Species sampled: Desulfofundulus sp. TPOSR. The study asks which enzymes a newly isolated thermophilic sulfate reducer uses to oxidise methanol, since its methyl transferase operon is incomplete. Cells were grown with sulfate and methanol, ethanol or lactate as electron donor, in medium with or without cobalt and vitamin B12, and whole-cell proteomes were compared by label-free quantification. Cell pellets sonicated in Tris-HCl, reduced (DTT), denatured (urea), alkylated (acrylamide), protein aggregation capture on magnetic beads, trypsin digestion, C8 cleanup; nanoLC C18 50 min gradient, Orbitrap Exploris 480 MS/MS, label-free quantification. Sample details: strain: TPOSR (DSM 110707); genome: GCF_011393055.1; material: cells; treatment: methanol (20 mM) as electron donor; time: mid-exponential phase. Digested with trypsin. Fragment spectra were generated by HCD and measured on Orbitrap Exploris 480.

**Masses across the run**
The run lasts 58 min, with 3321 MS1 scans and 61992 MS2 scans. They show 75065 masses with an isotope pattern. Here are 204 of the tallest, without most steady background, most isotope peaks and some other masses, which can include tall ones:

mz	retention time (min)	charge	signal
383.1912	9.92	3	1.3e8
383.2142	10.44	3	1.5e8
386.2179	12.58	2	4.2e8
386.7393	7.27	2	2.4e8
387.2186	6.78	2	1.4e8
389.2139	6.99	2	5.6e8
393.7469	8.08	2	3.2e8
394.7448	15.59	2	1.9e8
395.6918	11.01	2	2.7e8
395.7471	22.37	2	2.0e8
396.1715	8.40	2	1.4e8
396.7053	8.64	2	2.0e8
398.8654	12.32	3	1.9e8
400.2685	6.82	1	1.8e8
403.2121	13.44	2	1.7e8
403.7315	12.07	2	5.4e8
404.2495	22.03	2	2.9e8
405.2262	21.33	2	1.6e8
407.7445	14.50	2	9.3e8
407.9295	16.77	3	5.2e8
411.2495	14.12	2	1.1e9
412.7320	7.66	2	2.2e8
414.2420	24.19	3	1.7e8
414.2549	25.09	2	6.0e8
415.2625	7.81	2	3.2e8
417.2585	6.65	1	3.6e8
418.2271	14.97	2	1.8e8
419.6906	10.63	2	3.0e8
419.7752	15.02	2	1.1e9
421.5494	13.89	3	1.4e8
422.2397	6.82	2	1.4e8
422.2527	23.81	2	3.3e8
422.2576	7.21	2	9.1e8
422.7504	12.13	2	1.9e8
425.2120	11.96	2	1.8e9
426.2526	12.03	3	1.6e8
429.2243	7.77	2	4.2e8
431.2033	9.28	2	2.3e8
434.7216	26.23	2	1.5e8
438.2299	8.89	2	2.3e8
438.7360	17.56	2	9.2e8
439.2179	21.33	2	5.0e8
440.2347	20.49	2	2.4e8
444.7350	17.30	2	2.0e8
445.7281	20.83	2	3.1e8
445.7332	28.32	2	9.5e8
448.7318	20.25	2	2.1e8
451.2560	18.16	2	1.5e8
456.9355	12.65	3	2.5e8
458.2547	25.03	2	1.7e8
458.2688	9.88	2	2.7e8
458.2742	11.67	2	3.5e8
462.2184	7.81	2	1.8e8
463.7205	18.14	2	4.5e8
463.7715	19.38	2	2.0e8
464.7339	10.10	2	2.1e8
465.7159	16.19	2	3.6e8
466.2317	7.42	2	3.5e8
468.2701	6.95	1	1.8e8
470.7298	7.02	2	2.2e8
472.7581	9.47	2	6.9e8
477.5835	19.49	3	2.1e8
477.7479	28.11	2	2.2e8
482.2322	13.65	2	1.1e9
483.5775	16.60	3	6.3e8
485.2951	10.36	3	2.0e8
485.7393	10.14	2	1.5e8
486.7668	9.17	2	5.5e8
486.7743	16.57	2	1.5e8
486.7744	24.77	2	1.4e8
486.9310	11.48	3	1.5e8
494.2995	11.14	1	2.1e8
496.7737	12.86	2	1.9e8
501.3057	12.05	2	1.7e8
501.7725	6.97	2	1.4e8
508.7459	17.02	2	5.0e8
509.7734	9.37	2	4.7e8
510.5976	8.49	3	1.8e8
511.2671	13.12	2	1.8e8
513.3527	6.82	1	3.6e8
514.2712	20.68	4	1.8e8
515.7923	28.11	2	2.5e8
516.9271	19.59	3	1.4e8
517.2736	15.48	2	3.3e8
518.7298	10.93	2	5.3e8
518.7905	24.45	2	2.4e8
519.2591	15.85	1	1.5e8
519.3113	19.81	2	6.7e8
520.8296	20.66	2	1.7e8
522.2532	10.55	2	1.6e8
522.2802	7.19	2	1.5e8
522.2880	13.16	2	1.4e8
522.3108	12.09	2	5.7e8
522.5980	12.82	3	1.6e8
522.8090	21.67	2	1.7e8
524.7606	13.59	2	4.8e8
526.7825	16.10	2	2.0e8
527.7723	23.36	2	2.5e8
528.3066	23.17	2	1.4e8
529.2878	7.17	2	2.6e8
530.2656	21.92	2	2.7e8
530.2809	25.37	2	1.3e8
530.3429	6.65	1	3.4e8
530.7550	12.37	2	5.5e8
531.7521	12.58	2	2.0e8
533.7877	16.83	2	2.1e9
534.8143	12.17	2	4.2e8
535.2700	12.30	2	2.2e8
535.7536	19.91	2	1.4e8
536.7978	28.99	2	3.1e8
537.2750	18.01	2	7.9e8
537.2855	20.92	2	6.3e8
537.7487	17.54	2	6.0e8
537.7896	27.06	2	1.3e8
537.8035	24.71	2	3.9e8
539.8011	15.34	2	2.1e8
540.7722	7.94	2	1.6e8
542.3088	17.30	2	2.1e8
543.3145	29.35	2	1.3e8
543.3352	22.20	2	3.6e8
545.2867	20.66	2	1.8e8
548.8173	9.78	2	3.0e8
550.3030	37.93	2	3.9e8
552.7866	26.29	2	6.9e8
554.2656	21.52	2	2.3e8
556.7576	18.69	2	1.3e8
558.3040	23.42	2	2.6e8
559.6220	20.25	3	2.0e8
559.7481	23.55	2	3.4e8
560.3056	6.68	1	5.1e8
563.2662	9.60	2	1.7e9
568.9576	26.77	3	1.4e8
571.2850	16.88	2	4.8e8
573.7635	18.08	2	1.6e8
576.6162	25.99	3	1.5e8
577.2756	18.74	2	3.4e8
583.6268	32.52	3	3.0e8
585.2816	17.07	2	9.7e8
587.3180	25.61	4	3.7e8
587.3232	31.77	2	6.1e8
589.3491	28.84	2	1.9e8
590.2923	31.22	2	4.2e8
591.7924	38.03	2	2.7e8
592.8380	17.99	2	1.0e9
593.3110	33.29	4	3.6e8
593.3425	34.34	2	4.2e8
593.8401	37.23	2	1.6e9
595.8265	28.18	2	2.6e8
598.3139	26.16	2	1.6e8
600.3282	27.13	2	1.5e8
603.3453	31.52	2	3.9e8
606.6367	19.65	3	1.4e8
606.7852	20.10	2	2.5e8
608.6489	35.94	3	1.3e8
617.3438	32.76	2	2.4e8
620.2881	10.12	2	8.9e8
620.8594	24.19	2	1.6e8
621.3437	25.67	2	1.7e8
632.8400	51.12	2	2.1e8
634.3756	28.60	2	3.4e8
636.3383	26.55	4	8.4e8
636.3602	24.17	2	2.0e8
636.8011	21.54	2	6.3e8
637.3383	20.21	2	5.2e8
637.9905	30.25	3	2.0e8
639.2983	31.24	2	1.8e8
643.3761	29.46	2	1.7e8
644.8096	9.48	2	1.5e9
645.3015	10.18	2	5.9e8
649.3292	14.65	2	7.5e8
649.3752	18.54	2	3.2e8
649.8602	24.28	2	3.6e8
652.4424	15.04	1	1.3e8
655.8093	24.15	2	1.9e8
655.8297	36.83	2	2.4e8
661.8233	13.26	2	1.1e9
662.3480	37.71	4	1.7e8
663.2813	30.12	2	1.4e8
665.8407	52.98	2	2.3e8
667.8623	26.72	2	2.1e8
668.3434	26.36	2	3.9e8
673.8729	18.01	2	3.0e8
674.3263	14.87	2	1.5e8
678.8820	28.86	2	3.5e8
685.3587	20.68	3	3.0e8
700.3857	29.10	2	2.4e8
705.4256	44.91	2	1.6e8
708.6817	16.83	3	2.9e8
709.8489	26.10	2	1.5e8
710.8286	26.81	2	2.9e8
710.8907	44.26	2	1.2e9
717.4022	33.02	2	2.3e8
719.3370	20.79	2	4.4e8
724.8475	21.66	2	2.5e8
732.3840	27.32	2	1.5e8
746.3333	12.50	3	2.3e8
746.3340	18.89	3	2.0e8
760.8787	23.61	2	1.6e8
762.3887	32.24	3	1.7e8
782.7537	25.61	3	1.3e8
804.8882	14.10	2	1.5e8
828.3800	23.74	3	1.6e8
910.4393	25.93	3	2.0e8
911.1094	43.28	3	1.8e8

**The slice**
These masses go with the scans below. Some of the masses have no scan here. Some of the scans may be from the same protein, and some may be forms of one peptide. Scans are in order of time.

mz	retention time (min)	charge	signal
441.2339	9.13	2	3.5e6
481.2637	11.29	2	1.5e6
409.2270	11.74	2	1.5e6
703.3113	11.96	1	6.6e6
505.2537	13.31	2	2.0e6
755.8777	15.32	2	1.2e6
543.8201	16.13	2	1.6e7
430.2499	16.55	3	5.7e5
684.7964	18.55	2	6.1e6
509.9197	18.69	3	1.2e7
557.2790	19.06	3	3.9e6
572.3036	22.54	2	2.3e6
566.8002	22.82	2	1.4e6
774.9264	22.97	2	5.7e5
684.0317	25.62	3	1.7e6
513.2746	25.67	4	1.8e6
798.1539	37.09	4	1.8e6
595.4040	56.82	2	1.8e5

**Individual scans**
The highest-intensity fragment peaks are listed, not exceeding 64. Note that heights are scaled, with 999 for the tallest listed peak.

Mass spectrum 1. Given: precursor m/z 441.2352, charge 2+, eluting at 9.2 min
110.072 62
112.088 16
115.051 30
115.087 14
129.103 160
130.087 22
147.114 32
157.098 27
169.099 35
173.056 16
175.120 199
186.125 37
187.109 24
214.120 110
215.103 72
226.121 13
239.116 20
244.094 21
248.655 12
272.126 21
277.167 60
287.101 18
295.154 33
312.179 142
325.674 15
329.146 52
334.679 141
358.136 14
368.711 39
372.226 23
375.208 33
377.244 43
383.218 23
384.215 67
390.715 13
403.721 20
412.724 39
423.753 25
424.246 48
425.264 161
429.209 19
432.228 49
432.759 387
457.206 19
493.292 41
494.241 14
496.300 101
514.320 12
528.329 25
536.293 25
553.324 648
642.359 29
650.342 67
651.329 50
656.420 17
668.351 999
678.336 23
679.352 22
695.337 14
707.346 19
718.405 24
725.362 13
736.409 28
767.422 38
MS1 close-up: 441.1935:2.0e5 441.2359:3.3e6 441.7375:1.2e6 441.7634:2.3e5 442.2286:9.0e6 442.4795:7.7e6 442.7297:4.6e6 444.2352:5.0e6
Ion assignments:
m/z 175.120: y1
m/z 312.179: y2
m/z 425.264: y3
m/z 496.300: y4
m/z 248.655: y4++
m/z 553.324: y5
m/z 277.167: y5++
m/z 668.351: y6
m/z 334.679: y6++
m/z 767.422: y7
m/z 384.215: y7++
m/z 412.724: y8++
m/z 115.051: b2
m/z 214.120: b3
m/z 329.146: b4
m/z 457.206: b6
m/z 707.346: b8
m/z 295.154: y2-NH3
m/z 536.293: y5-NH3
m/z 650.342: y6-H2O
m/z 651.329: y6-NH3
m/z 325.674: y6-H2O++
m/z 375.208: y7-H2O++
m/z 403.721: y8-H2O++
m/z 186.125: a3
m/z 429.209: a6
m/z 679.352: a8
m/z 432.228: precursor-H2O++
m/z 129.103: internal GV-CO
m/z 157.098: internal GV
m/z 173.056: internal DG
m/z 187.109: internal VD-CO
m/z 215.103: internal VD
m/z 244.094: internal DGA
m/z 272.126: internal GVD
m/z 110.072: imm H
m/z 112.088: imm R-NH3
Best hit: GGVDGAIHR
Chance of being right: 99%
Alternative assignments: n/a

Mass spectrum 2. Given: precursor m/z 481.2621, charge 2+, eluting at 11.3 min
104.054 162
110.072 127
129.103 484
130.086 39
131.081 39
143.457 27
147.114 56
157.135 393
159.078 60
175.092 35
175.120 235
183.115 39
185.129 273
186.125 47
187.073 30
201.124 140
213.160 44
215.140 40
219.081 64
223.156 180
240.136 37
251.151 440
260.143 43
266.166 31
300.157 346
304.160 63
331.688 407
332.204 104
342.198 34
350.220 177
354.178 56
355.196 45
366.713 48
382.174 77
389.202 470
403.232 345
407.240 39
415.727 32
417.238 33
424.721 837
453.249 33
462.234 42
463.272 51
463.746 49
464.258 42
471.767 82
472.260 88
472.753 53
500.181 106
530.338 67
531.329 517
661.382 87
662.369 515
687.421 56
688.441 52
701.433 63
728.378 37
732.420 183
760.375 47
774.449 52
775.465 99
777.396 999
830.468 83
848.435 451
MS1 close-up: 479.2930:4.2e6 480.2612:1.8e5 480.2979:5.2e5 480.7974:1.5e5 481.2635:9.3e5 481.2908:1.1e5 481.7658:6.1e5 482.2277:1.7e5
Ion assignments:
m/z 175.120: y1
m/z 304.160: y2
m/z 403.232: y3
m/z 531.329: y4
m/z 266.166: y4++
m/z 662.369: y5
m/z 331.688: y5++
m/z 777.396: y6
m/z 389.202: y6++
m/z 848.435: y7
m/z 424.721: y7++
m/z 185.129: b2
m/z 300.157: b3
m/z 760.375: y6-NH3
m/z 157.135: a2
m/z 472.260: precursor-H2O++
m/z 472.753: precursor-NH3++
m/z 159.078: internal AD-CO
m/z 187.073: internal AD
m/z 260.143: internal MK
m/z 104.054: imm M
Best hit: LADMKVER
Chance of being right: 99%
Alternative assignments: n/a

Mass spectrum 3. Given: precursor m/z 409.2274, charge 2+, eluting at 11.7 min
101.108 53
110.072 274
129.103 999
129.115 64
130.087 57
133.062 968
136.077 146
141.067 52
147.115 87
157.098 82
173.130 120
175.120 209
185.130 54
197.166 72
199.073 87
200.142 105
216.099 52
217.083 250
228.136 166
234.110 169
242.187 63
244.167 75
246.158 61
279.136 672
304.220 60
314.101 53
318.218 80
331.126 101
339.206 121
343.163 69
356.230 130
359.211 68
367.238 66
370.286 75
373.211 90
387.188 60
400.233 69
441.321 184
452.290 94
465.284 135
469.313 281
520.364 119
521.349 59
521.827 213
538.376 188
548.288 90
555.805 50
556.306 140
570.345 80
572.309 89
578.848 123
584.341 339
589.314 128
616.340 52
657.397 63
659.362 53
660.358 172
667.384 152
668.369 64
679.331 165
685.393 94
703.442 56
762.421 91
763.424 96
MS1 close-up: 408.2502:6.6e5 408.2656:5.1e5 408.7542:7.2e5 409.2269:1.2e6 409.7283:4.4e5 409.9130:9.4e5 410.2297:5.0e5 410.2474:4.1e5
Ion assignments:
m/z 133.062: y1
m/z 234.110: y2
m/z 242.187: b2
m/z 356.230: b3
m/z 469.313: b4
m/z 584.341: b5
m/z 685.393: b6
m/z 216.099: y2-H2O
m/z 217.083: y2-NH3
m/z 331.126: y3-H2O
m/z 339.206: b3-NH3
m/z 452.290: b4-NH3
m/z 667.384: b6-H2O
m/z 668.369: b6-NH3
m/z 101.108: a1
m/z 441.321: a4
m/z 657.397: a6
m/z 343.163: internal NID
Best hit: KINIDTN
Chance of being right: 98%
Alternative assignments: n/a

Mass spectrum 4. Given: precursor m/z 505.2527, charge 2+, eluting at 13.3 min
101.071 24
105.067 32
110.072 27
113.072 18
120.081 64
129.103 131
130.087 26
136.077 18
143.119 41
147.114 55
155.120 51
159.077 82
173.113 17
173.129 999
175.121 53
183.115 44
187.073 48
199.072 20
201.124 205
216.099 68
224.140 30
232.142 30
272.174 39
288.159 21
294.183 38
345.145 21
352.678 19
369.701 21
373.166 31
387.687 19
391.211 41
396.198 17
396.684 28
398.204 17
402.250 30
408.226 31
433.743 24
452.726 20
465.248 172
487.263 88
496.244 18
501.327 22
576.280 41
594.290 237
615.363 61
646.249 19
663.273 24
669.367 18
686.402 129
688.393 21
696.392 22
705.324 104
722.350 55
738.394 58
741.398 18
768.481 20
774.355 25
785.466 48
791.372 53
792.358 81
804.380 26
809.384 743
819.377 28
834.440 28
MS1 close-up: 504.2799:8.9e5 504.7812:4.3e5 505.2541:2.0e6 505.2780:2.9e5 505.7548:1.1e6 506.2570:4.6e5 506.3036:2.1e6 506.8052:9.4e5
Ion assignments:
m/z 147.114: y1
m/z 294.183: y2
m/z 408.226: y3
m/z 465.248: y4
m/z 594.290: y5
m/z 722.350: y6
m/z 809.384: y7
m/z 201.124: b2
m/z 288.159: b3
m/z 129.103: y1-H2O
m/z 130.087: y1-NH3
m/z 576.280: y5-H2O
m/z 705.324: y6-NH3
m/z 791.372: y7-H2O
m/z 792.358: y7-NH3
m/z 396.684: y7-NH3++
m/z 183.115: b2-H2O
m/z 398.204: b4-H2O
m/z 173.129: a2
m/z 496.244: precursor-H2O++
m/z 159.077: internal EG-CO
m/z 187.073: internal EG
m/z 216.099: internal SQ
m/z 345.145: internal SQE
m/z 101.071: imm Q
m/z 120.081: imm F
Best hit: SLSQEGNFK
Chance of being right: 99%
Alternative assignments: n/a

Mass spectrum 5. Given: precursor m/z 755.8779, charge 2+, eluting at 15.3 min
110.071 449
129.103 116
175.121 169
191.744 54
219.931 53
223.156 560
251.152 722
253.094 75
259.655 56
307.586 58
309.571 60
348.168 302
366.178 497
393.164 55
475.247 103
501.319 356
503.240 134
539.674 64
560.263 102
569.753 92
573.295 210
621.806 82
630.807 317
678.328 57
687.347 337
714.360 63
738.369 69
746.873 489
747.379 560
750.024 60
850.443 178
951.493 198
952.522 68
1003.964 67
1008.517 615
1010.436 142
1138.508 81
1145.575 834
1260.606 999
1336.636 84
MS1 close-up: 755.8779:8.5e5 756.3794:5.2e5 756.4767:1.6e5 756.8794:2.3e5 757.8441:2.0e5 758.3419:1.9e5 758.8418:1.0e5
Ion assignments:
m/z 175.121: y1
m/z 501.319: y4
m/z 850.443: y7
m/z 951.493: y8
m/z 1008.517: y9
m/z 1145.575: y10
m/z 573.295: y10++
m/z 1260.606: y11
m/z 630.807: y11++
m/z 687.347: y12++
m/z 251.152: b2
m/z 366.178: b3
m/z 503.240: b4
m/z 560.263: b5
m/z 1010.436: b9
m/z 1138.508: b10
m/z 569.753: b10++
m/z 1336.636: b12
m/z 621.806: y11-H2O++
m/z 348.168: b3-H2O
m/z 223.156: a2
m/z 475.247: a4
m/z 746.873: precursor-H2O++
m/z 253.094: internal DH
m/z 110.071: imm H
m/z 747.379: precursor-H2O++ isotope
Best hit: HLDHGTSFDQVVR
Chance of being right: 99%
Alternative assignments: n/a

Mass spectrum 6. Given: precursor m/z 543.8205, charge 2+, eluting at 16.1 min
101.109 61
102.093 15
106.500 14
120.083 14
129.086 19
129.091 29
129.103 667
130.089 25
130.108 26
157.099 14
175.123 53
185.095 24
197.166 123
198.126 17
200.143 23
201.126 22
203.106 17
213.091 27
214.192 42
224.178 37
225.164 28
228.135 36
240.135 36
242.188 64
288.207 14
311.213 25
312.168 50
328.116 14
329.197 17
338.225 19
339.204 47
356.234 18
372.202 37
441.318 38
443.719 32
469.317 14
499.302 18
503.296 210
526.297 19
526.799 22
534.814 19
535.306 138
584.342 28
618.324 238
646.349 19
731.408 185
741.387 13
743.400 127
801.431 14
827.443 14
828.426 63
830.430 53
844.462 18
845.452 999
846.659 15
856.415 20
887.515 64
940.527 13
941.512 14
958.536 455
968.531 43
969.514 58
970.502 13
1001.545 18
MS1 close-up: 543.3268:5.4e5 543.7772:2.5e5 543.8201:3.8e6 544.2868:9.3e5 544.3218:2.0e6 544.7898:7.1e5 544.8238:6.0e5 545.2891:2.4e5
Relative to scan 3, this peptide measures about 269.19 Da heavier. Recurring here: scan 3's b2, b3, b4 and b5. Shifted by that mass: that scan's y2 to 503.296 (y4 here).
Ion assignments:
m/z 175.123: y1
m/z 288.207: y2
m/z 503.296: y4
m/z 618.324: y5
m/z 731.408: y6
m/z 845.452: y7
m/z 958.536: y8
m/z 242.188: b2
m/z 356.234: b3
m/z 469.317: b4
m/z 584.342: b5
m/z 827.443: y7-H2O
m/z 828.426: y7-NH3
m/z 940.527: y8-H2O
m/z 941.512: y8-NH3
m/z 224.178: b2-H2O
m/z 225.164: b2-NH3
m/z 338.225: b3-H2O
m/z 339.204: b3-NH3
m/z 101.109: a1
m/z 214.192: a2
m/z 441.318: a4
m/z 534.814: precursor-H2O++
m/z 535.306: precursor-NH3++
m/z 200.143: internal IN-CO
m/z 228.135: internal IN
Best hit: KINIDTNIR
Chance of being right: 99%
Alternative assignments: n/a

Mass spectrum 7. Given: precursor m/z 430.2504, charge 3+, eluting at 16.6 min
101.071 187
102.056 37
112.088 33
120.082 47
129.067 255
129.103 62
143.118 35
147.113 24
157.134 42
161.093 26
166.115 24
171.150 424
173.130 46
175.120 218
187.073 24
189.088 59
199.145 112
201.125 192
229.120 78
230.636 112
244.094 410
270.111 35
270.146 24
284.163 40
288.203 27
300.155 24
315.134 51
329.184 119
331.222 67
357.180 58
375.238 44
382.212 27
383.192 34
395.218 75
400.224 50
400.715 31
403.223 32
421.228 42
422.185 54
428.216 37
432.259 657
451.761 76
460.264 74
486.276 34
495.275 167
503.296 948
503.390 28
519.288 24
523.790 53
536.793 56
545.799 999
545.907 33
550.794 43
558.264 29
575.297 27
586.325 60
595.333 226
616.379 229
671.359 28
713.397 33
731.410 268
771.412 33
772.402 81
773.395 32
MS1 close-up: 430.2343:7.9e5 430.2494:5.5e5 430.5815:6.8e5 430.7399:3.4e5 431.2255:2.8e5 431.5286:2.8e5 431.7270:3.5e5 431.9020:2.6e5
Ion assignments:
m/z 175.120: y1
m/z 331.222: y2
m/z 166.115: y2++
m/z 460.264: y3
m/z 230.636: y3++
m/z 575.297: y4
m/z 395.218: y6++
m/z 451.761: y7++
m/z 495.275: y8++
m/z 545.799: y9++
m/z 595.333: y10++
m/z 199.145: b2
m/z 558.264: y4-NH3
m/z 771.412: y6-H2O
m/z 772.402: y6-NH3
m/z 536.793: y9-H2O++
m/z 586.325: y10-H2O++
m/z 171.150: a2
m/z 403.223: internal TSIT
m/z 102.056: imm E
m/z 112.088: imm R-NH3
Best hit: VVTSITIDERR
Chance of being right: 99%
Alternative assignments: n/a

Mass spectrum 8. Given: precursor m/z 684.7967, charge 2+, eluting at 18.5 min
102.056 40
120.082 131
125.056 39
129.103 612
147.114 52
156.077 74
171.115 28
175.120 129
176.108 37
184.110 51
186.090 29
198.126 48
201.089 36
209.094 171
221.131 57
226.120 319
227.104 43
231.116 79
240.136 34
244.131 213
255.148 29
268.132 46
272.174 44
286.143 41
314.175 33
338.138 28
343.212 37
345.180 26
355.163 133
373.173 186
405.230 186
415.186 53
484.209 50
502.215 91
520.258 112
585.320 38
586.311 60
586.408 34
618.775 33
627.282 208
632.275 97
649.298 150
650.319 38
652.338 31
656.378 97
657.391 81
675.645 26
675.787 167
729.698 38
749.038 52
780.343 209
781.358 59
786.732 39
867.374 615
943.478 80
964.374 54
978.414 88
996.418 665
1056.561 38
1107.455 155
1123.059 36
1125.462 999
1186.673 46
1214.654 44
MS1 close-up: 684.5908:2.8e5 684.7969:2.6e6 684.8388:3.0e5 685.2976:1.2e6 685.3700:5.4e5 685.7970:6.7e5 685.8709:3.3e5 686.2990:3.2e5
Ion assignments:
m/z 175.120: y1
m/z 405.230: y3
m/z 520.258: y4
m/z 649.298: y5
m/z 780.343: y6
m/z 867.374: y7
m/z 996.418: y8
m/z 1125.462: y9
m/z 627.282: y10++
m/z 244.131: b2
m/z 373.173: b3
m/z 502.215: b4
m/z 632.275: y5-NH3
m/z 978.414: y8-H2O
m/z 1107.455: y9-H2O
m/z 618.775: y10-NH3++
m/z 226.120: b2-H2O
m/z 227.104: b2-NH3
m/z 355.163: b3-H2O
m/z 484.209: b4-H2O
m/z 345.180: a3
m/z 675.787: precursor-H2O++
m/z 231.116: internal MV
m/z 102.056: imm E
Best hit: DKEESMEDMVR
Chance of being right: 99%
Alternative assignments: n/a

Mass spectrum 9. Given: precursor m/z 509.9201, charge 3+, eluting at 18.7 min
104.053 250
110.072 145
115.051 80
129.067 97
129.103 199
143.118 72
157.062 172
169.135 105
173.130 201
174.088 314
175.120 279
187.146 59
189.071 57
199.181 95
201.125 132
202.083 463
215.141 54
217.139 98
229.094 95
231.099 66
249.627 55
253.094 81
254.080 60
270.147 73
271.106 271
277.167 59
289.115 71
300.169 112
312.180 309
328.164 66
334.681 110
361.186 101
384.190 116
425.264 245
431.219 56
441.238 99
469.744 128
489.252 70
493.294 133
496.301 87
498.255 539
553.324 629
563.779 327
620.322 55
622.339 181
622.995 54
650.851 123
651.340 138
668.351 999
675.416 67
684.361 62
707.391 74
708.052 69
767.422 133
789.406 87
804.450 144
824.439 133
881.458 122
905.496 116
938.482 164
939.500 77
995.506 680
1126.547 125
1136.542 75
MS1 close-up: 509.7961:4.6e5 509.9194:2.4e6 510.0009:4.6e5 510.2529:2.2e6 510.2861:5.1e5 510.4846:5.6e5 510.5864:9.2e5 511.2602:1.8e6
Compared with scan 1, the neutral mass is about 646.28 Da heavier. The peaks in common include that scan's y2, y3, y4, y5, y5++, y6, y6++ and y7.
Ion assignments:
m/z 175.120: y1
m/z 312.180: y2
m/z 425.264: y3
m/z 496.301: y4
m/z 553.324: y5
m/z 277.167: y5++
m/z 668.351: y6
m/z 334.681: y6++
m/z 767.422: y7
m/z 824.439: y8
m/z 881.458: y9
m/z 441.238: y9++
m/z 938.482: y10
m/z 469.744: y10++
m/z 995.506: y11
m/z 498.255: y11++
m/z 1126.547: y12
m/z 563.779: y12++
m/z 620.322: y13++
m/z 202.083: b2
m/z 289.115: b3
m/z 489.252: y11-H2O++
m/z 271.106: b3-H2O
m/z 384.190: b4-H2O
m/z 174.088: a2
m/z 115.051: internal GG
m/z 129.067: internal GA
m/z 173.130: internal SL-CO
m/z 189.071: internal MG
m/z 201.125: internal SL
m/z 229.094: internal GGGG
m/z 104.053: imm M
m/z 110.072: imm H
Best hit: NSSLMGGGGVDGAIHR
Chance of being right: 99%
Alternative assignments: n/a

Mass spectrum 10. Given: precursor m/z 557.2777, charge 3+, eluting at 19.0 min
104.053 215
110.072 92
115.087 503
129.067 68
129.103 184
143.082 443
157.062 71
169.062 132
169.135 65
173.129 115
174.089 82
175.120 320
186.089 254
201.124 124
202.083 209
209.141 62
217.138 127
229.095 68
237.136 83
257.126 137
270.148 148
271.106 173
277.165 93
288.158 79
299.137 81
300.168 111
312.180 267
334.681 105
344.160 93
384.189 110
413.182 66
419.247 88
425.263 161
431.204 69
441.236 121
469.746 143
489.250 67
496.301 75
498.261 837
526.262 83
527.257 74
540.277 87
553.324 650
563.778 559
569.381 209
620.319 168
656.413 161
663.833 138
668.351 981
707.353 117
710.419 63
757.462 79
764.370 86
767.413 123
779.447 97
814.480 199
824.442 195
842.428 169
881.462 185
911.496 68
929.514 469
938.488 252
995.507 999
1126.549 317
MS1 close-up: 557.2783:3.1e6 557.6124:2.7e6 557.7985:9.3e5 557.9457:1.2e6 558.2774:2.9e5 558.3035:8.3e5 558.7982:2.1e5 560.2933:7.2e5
Relative to scan 9, this peptide measures about 142.07 Da heavier. Shared peaks include scan 9's y9++, y10, y10++, y11, y11++, y12, y12++ and y13++. Shifted by that mass: that scan's b2 to 344.160 (b4 here).
Ion assignments:
m/z 175.120: y1
m/z 312.180: y2
m/z 425.263: y3
m/z 496.301: y4
m/z 553.324: y5
m/z 277.165: y5++
m/z 668.351: y6
m/z 334.681: y6++
m/z 767.413: y7
m/z 824.442: y8
m/z 881.462: y9
m/z 441.236: y9++
m/z 938.488: y10
m/z 469.746: y10++
m/z 995.507: y11
m/z 498.261: y11++
m/z 1126.549: y12
m/z 563.778: y12++
m/z 620.319: y13++
m/z 663.833: y14++
m/z 707.353: y15++
m/z 764.370: y16++
m/z 143.082: b2
m/z 257.126: b3
m/z 344.160: b4
m/z 489.250: y11-H2O++
m/z 413.182: b5-H2O
m/z 526.262: b6-H2O
m/z 115.087: a2
m/z 129.067: internal GA
m/z 173.129: internal SL-CO
m/z 174.089: internal NS-CO
m/z 186.089: internal AN
m/z 201.124: internal SL
m/z 202.083: internal NS
m/z 229.095: internal GGGG
m/z 270.148: internal SSL-H2O
m/z 288.158: internal SSL
m/z 104.053: imm M
m/z 110.072: imm H
Best hit: AANSSLMGGGGVDGAIHR
Chance of being right: 99%
Alternative assignments: n/a

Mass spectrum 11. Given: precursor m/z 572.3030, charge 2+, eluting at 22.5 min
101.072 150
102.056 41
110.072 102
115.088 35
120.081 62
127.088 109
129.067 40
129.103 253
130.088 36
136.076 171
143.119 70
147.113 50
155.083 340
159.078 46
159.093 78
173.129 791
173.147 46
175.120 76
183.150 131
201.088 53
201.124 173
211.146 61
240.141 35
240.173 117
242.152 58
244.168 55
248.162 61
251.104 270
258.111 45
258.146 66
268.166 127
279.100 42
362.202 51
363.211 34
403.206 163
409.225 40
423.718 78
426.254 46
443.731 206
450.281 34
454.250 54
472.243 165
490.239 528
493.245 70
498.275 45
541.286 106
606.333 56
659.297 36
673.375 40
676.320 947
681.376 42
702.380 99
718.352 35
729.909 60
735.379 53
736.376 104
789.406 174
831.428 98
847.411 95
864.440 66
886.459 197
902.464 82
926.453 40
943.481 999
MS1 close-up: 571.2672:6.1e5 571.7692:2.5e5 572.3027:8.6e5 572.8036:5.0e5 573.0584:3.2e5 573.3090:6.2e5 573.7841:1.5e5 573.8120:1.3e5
Ion assignments:
m/z 175.120: y1
m/z 403.206: y4
m/z 490.239: y5
m/z 676.320: y6
m/z 789.406: y7
m/z 886.459: y8
m/z 443.731: y8++
m/z 943.481: y9
m/z 472.243: y9++
m/z 201.124: b2
m/z 258.146: b3
m/z 659.297: y6-NH3
m/z 926.453: y9-NH3
m/z 173.129: a2
m/z 127.088: internal GP-CO
m/z 155.083: internal GP
m/z 183.150: internal PI-CO
m/z 211.146: internal PI
m/z 268.166: internal GPI
m/z 454.250: internal GPIW
m/z 159.093: imm W
Best hit: TVGPIWSGGNR
Chance of being right: 99%
Alternative assignments: n/a

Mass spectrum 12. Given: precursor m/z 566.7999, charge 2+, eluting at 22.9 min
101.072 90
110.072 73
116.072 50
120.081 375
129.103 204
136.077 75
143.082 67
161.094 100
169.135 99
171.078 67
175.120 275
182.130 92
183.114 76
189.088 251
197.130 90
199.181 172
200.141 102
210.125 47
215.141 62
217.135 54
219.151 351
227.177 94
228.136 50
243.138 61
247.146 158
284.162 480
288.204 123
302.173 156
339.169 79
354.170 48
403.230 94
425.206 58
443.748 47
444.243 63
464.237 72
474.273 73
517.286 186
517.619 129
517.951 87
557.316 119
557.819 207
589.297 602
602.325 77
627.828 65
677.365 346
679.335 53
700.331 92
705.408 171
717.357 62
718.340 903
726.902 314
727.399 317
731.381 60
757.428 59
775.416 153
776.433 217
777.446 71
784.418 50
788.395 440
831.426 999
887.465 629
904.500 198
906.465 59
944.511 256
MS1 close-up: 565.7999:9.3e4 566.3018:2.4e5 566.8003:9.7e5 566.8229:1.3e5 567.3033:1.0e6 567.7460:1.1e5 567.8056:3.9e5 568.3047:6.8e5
Ion assignments:
m/z 175.120: y1
m/z 403.230: y3
m/z 589.297: y5
m/z 718.340: y6
m/z 831.426: y7
m/z 944.511: y8
m/z 189.088: b2
m/z 302.173: b3
m/z 700.331: y6-H2O
m/z 171.078: b2-H2O
m/z 284.162: b3-H2O
m/z 161.094: a2
Best hit: STIIEGELDR
Chance of being right: 99%
Alternative assignments: n/a

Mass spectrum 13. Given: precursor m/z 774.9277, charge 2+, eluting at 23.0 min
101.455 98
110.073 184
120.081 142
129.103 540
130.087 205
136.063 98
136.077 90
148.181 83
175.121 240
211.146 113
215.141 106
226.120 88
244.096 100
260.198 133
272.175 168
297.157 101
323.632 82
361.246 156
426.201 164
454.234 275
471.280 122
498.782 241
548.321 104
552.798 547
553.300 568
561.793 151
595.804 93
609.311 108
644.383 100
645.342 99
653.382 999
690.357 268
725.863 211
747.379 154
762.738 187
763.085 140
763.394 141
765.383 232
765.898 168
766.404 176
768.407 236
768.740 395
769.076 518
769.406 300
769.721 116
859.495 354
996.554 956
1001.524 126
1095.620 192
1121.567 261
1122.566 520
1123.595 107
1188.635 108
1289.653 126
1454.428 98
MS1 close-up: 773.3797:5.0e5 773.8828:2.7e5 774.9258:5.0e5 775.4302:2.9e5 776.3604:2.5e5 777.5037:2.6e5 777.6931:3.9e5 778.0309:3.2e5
Ion assignments:
m/z 260.198: y2
m/z 361.246: y3
m/z 859.495: y8
m/z 996.554: y9
m/z 498.782: y9++
m/z 1095.620: y10
m/z 548.321: y10++
m/z 653.382: y12++
m/z 244.096: b3
m/z 454.234: b5
m/z 553.300: b6
m/z 690.357: b7
m/z 747.379: b8
m/z 1289.653: b13
m/z 129.103: y1-H2O
m/z 130.087: y1-NH3
m/z 644.383: y12-H2O++
m/z 766.404: precursor-NH3++
m/z 211.146: internal PL
m/z 215.141: internal TL
m/z 110.073: imm H
Best hit: AGDPLVHGEIQATLK
Chance of being right: 99%
Alternative assignments: n/a

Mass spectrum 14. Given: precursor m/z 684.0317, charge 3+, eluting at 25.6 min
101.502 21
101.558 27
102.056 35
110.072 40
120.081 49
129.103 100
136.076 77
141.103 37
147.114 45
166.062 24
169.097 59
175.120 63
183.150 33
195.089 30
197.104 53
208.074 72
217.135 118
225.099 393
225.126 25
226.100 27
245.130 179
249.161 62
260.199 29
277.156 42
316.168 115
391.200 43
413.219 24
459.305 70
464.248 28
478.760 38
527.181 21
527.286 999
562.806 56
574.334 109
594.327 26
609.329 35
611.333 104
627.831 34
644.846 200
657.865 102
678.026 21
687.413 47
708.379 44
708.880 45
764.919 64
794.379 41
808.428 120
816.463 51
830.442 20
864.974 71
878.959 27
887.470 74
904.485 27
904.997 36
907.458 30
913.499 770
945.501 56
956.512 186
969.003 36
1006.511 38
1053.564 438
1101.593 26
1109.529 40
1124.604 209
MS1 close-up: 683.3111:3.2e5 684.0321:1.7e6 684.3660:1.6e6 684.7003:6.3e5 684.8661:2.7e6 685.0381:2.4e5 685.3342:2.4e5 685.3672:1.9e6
Ion assignments:
m/z 175.120: y1
m/z 459.305: y4
m/z 574.334: y5
m/z 687.413: y6
m/z 816.463: y7
m/z 945.501: y8
m/z 1101.593: y10
m/z 708.379: y13++
m/z 764.919: y14++
m/z 830.442: y15++
m/z 887.470: y16++
m/z 969.003: y17++
m/z 277.156: b2
m/z 391.200: b3
m/z 1006.511: b9
m/z 464.248: y8-H2O++
m/z 878.959: y16-NH3++
m/z 249.161: a2
m/z 678.026: precursor-H2O+++
m/z 102.056: imm E
m/z 136.076: imm Y
m/z 708.880: y13++ isotope
Best hit: IYNMIKDAGVEEIDGVKR
Chance of being right: 99%
Alternative assignments: n/a

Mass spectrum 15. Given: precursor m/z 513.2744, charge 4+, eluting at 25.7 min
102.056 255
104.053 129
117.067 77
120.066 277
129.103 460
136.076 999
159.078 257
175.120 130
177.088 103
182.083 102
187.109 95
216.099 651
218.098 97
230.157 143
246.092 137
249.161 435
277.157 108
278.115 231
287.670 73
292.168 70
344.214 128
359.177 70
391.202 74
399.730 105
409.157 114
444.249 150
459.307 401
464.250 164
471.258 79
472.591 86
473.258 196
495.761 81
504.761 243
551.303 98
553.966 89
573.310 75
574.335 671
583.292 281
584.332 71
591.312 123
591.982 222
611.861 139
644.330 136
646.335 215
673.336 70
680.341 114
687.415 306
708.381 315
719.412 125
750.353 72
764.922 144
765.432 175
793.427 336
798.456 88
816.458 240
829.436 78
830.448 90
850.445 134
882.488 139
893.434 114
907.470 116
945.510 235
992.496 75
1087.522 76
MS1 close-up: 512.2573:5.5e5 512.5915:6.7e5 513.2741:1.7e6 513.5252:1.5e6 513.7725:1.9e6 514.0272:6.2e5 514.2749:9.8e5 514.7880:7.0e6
Same neutral mass as scan 14, in a different charge state and at about the same time. Recurring here: that scan's y4, y5, y6, y7, y8, y13++, y14++ and y15++.
Ion assignments:
m/z 175.120: y1
m/z 459.307: y4
m/z 230.157: y4++
m/z 574.335: y5
m/z 287.670: y5++
m/z 687.415: y6
m/z 344.214: y6++
m/z 816.458: y7
m/z 945.510: y8
m/z 473.258: y8++
m/z 551.303: y10++
m/z 644.330: y12++
m/z 708.381: y13++
m/z 472.591: y13+++
m/z 764.922: y14++
m/z 830.448: y15++
m/z 553.966: y15+++
m/z 591.982: y16+++
m/z 646.335: y17+++
m/z 277.157: b2
m/z 391.202: b3
m/z 798.456: y7-H2O
m/z 399.730: y7-H2O++
m/z 464.250: y8-H2O++
m/z 673.336: b12-H2O++
m/z 249.161: a2
m/z 218.098: internal NM-CO
m/z 246.092: internal NM
m/z 278.115: internal YN
m/z 359.177: internal NMI
m/z 409.157: internal YNM
m/z 102.056: imm E
m/z 104.053: imm M
m/z 136.076: imm Y
Best hit: IYNMIKDAGVEEIDGVKR
Chance of being right: 99%
Alternative assignments: n/a

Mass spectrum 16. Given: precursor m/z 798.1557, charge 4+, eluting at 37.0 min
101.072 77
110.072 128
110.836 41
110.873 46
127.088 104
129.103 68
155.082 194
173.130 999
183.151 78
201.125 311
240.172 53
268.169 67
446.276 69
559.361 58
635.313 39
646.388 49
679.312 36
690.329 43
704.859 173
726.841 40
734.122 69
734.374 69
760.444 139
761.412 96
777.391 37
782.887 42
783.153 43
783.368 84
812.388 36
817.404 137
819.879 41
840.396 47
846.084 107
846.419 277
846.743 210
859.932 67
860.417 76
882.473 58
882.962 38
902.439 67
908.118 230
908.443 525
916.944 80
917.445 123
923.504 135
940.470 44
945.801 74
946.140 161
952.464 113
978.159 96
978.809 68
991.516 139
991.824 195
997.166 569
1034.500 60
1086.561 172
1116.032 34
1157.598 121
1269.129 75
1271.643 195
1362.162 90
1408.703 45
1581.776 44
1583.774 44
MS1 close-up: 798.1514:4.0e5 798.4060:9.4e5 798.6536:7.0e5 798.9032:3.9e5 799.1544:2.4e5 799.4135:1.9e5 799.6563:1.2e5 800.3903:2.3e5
Ion assignments:
m/z 446.276: y4
m/z 559.361: y5
m/z 646.388: y6
m/z 760.444: y7
m/z 923.504: y8
m/z 1086.561: y9
m/z 1157.598: y10
m/z 1271.643: y11
m/z 1408.703: y12
m/z 704.859: y12++
m/z 761.412: y13++
m/z 882.473: y15++
m/z 846.084: y23+++
m/z 908.118: y24+++
m/z 945.801: y25+++
m/z 978.159: y26+++
m/z 997.166: y27+++
m/z 201.125: b2
m/z 952.464: b10-NH3
m/z 173.130: a2
m/z 127.088: internal GP-CO
m/z 155.082: internal GP
m/z 268.169: internal GPI
m/z 110.072: imm H
m/z 846.419: y23+++ isotope
m/z 946.140: y25+++ isotope
Best hit: TVGPIWSGGNRGEDELLHNAYYNSLSLAR
Chance of being right: 99%
Alternative assignments: n/a

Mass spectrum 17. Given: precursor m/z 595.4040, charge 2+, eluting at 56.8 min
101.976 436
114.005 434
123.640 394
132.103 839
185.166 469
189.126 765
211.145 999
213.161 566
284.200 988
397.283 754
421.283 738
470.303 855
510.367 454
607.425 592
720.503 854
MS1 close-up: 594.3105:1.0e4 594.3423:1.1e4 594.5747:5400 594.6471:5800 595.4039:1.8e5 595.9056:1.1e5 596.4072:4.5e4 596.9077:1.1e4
Ion assignments:
m/z 132.103: y1
m/z 189.126: y2
m/z 470.303: y5
m/z 213.161: b2
m/z 284.200: b3
m/z 397.283: b4
m/z 510.367: b5
m/z 607.425: b6
m/z 720.503: b7
m/z 185.166: a2
m/z 211.145: internal LP
m/z 421.283: internal LPLP
Best hit: VLALLPLPIAGL
Chance of being right: 99%
Alternative assignments: n/a

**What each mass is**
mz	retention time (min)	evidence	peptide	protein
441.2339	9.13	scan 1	GGVDGAIHR	O-acetyl-ADP-ribose deacetylase (A0A6N7IUC8)
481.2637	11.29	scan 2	LADMKVER	ade
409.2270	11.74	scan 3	KINIDTN	Fructose-bisphosphate aldolase, class II (A0A1M6KCB1)
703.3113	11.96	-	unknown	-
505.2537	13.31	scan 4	SLSQEGNFK	Protein prkA (A0A6N7IMR5)
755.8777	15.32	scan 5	HLDHGTSFDQVVR	Fructose-bisphosphate aldolase, class II (A0A1M6KCB1)
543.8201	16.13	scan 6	KINIDTNIR	Fructose-bisphosphate aldolase, class II (A0A1M6KCB1)
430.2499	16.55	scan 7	VVTSITIDERR	Uncharacterized protein, MTH1187 family (A0A1M6LKZ8)
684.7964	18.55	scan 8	DKEESMEDMVR	Uncharacterized protein, MTH1187 family (A0A1M6LKZ8)
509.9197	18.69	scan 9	NSSLMGGGGVDGAIHR	O-acetyl-ADP-ribose deacetylase (A0A6N7IUC8)
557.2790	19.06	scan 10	AANSSLMGGGGVDGAIHR	O-acetyl-ADP-ribose deacetylase (A0A6N7IUC8)
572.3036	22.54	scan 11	TVGPIWSGGNR	O-acetyl-ADP-ribose deacetylase (A0A6N7IUC8)
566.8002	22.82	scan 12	STIIEGELDR	Uncharacterized protein, MTH1187 family (A0A1M6LKZ8)
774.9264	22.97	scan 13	AGDPLVHGEIQATLK	ade
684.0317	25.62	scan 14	IYNMIKDAGVEEIDGVKR	Protein prkA (A0A6N7IMR5)
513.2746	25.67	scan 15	IYNMIKDAGVEEIDGVKR	Protein prkA (A0A6N7IMR5)
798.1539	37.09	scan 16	TVGPIWSGGNRGEDELLHNAYYNSLSLAR	O-acetyl-ADP-ribose deacetylase (A0A6N7IUC8)
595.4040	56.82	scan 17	VLALLPLPIAGL	ade

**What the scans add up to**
- Scans 1, 9, 10, 11 and 16: 5 peptides of O-acetyl-ADP-ribose deacetylase (GFC01_14830, A0A6N7IUC8, Desulfofundulus thermobenzoicus). These scans cover residues 28-45 and 86-114 of its 185 residues.
- Scans 2, 13 and 17: 3 peptides of Adenine deaminase (ade, A0A1M6IH43, Desulfofundulus thermosubterraneus). These scans cover residues 193-207, 353-360 and 521-532 of its 601 residues.
- Scans 3, 5 and 6: 3 peptides of Fructose-bisphosphate aldolase, class II (SAMN02745219_02846, A0A1M6KCB1, Desulfofundulus thermosubterraneus). These scans cover residues 80-92 and 228-236 of its 286 residues.
- Scans 4, 14 and 15: 2 peptides of Protein prkA (GFC01_03155, A0A6N7IMR5, Desulfofundulus thermobenzoicus). These scans cover residues 44-61 and 269-277 of its 631 residues.
- Scans 7, 8 and 12: 3 peptides of Uncharacterized protein, MTH1187 family (SAMN02745219_03178, A0A1M6LKZ8, Desulfofundulus thermosubterraneus). These scans cover residues 43-52 and 72-93 of its 97 residues.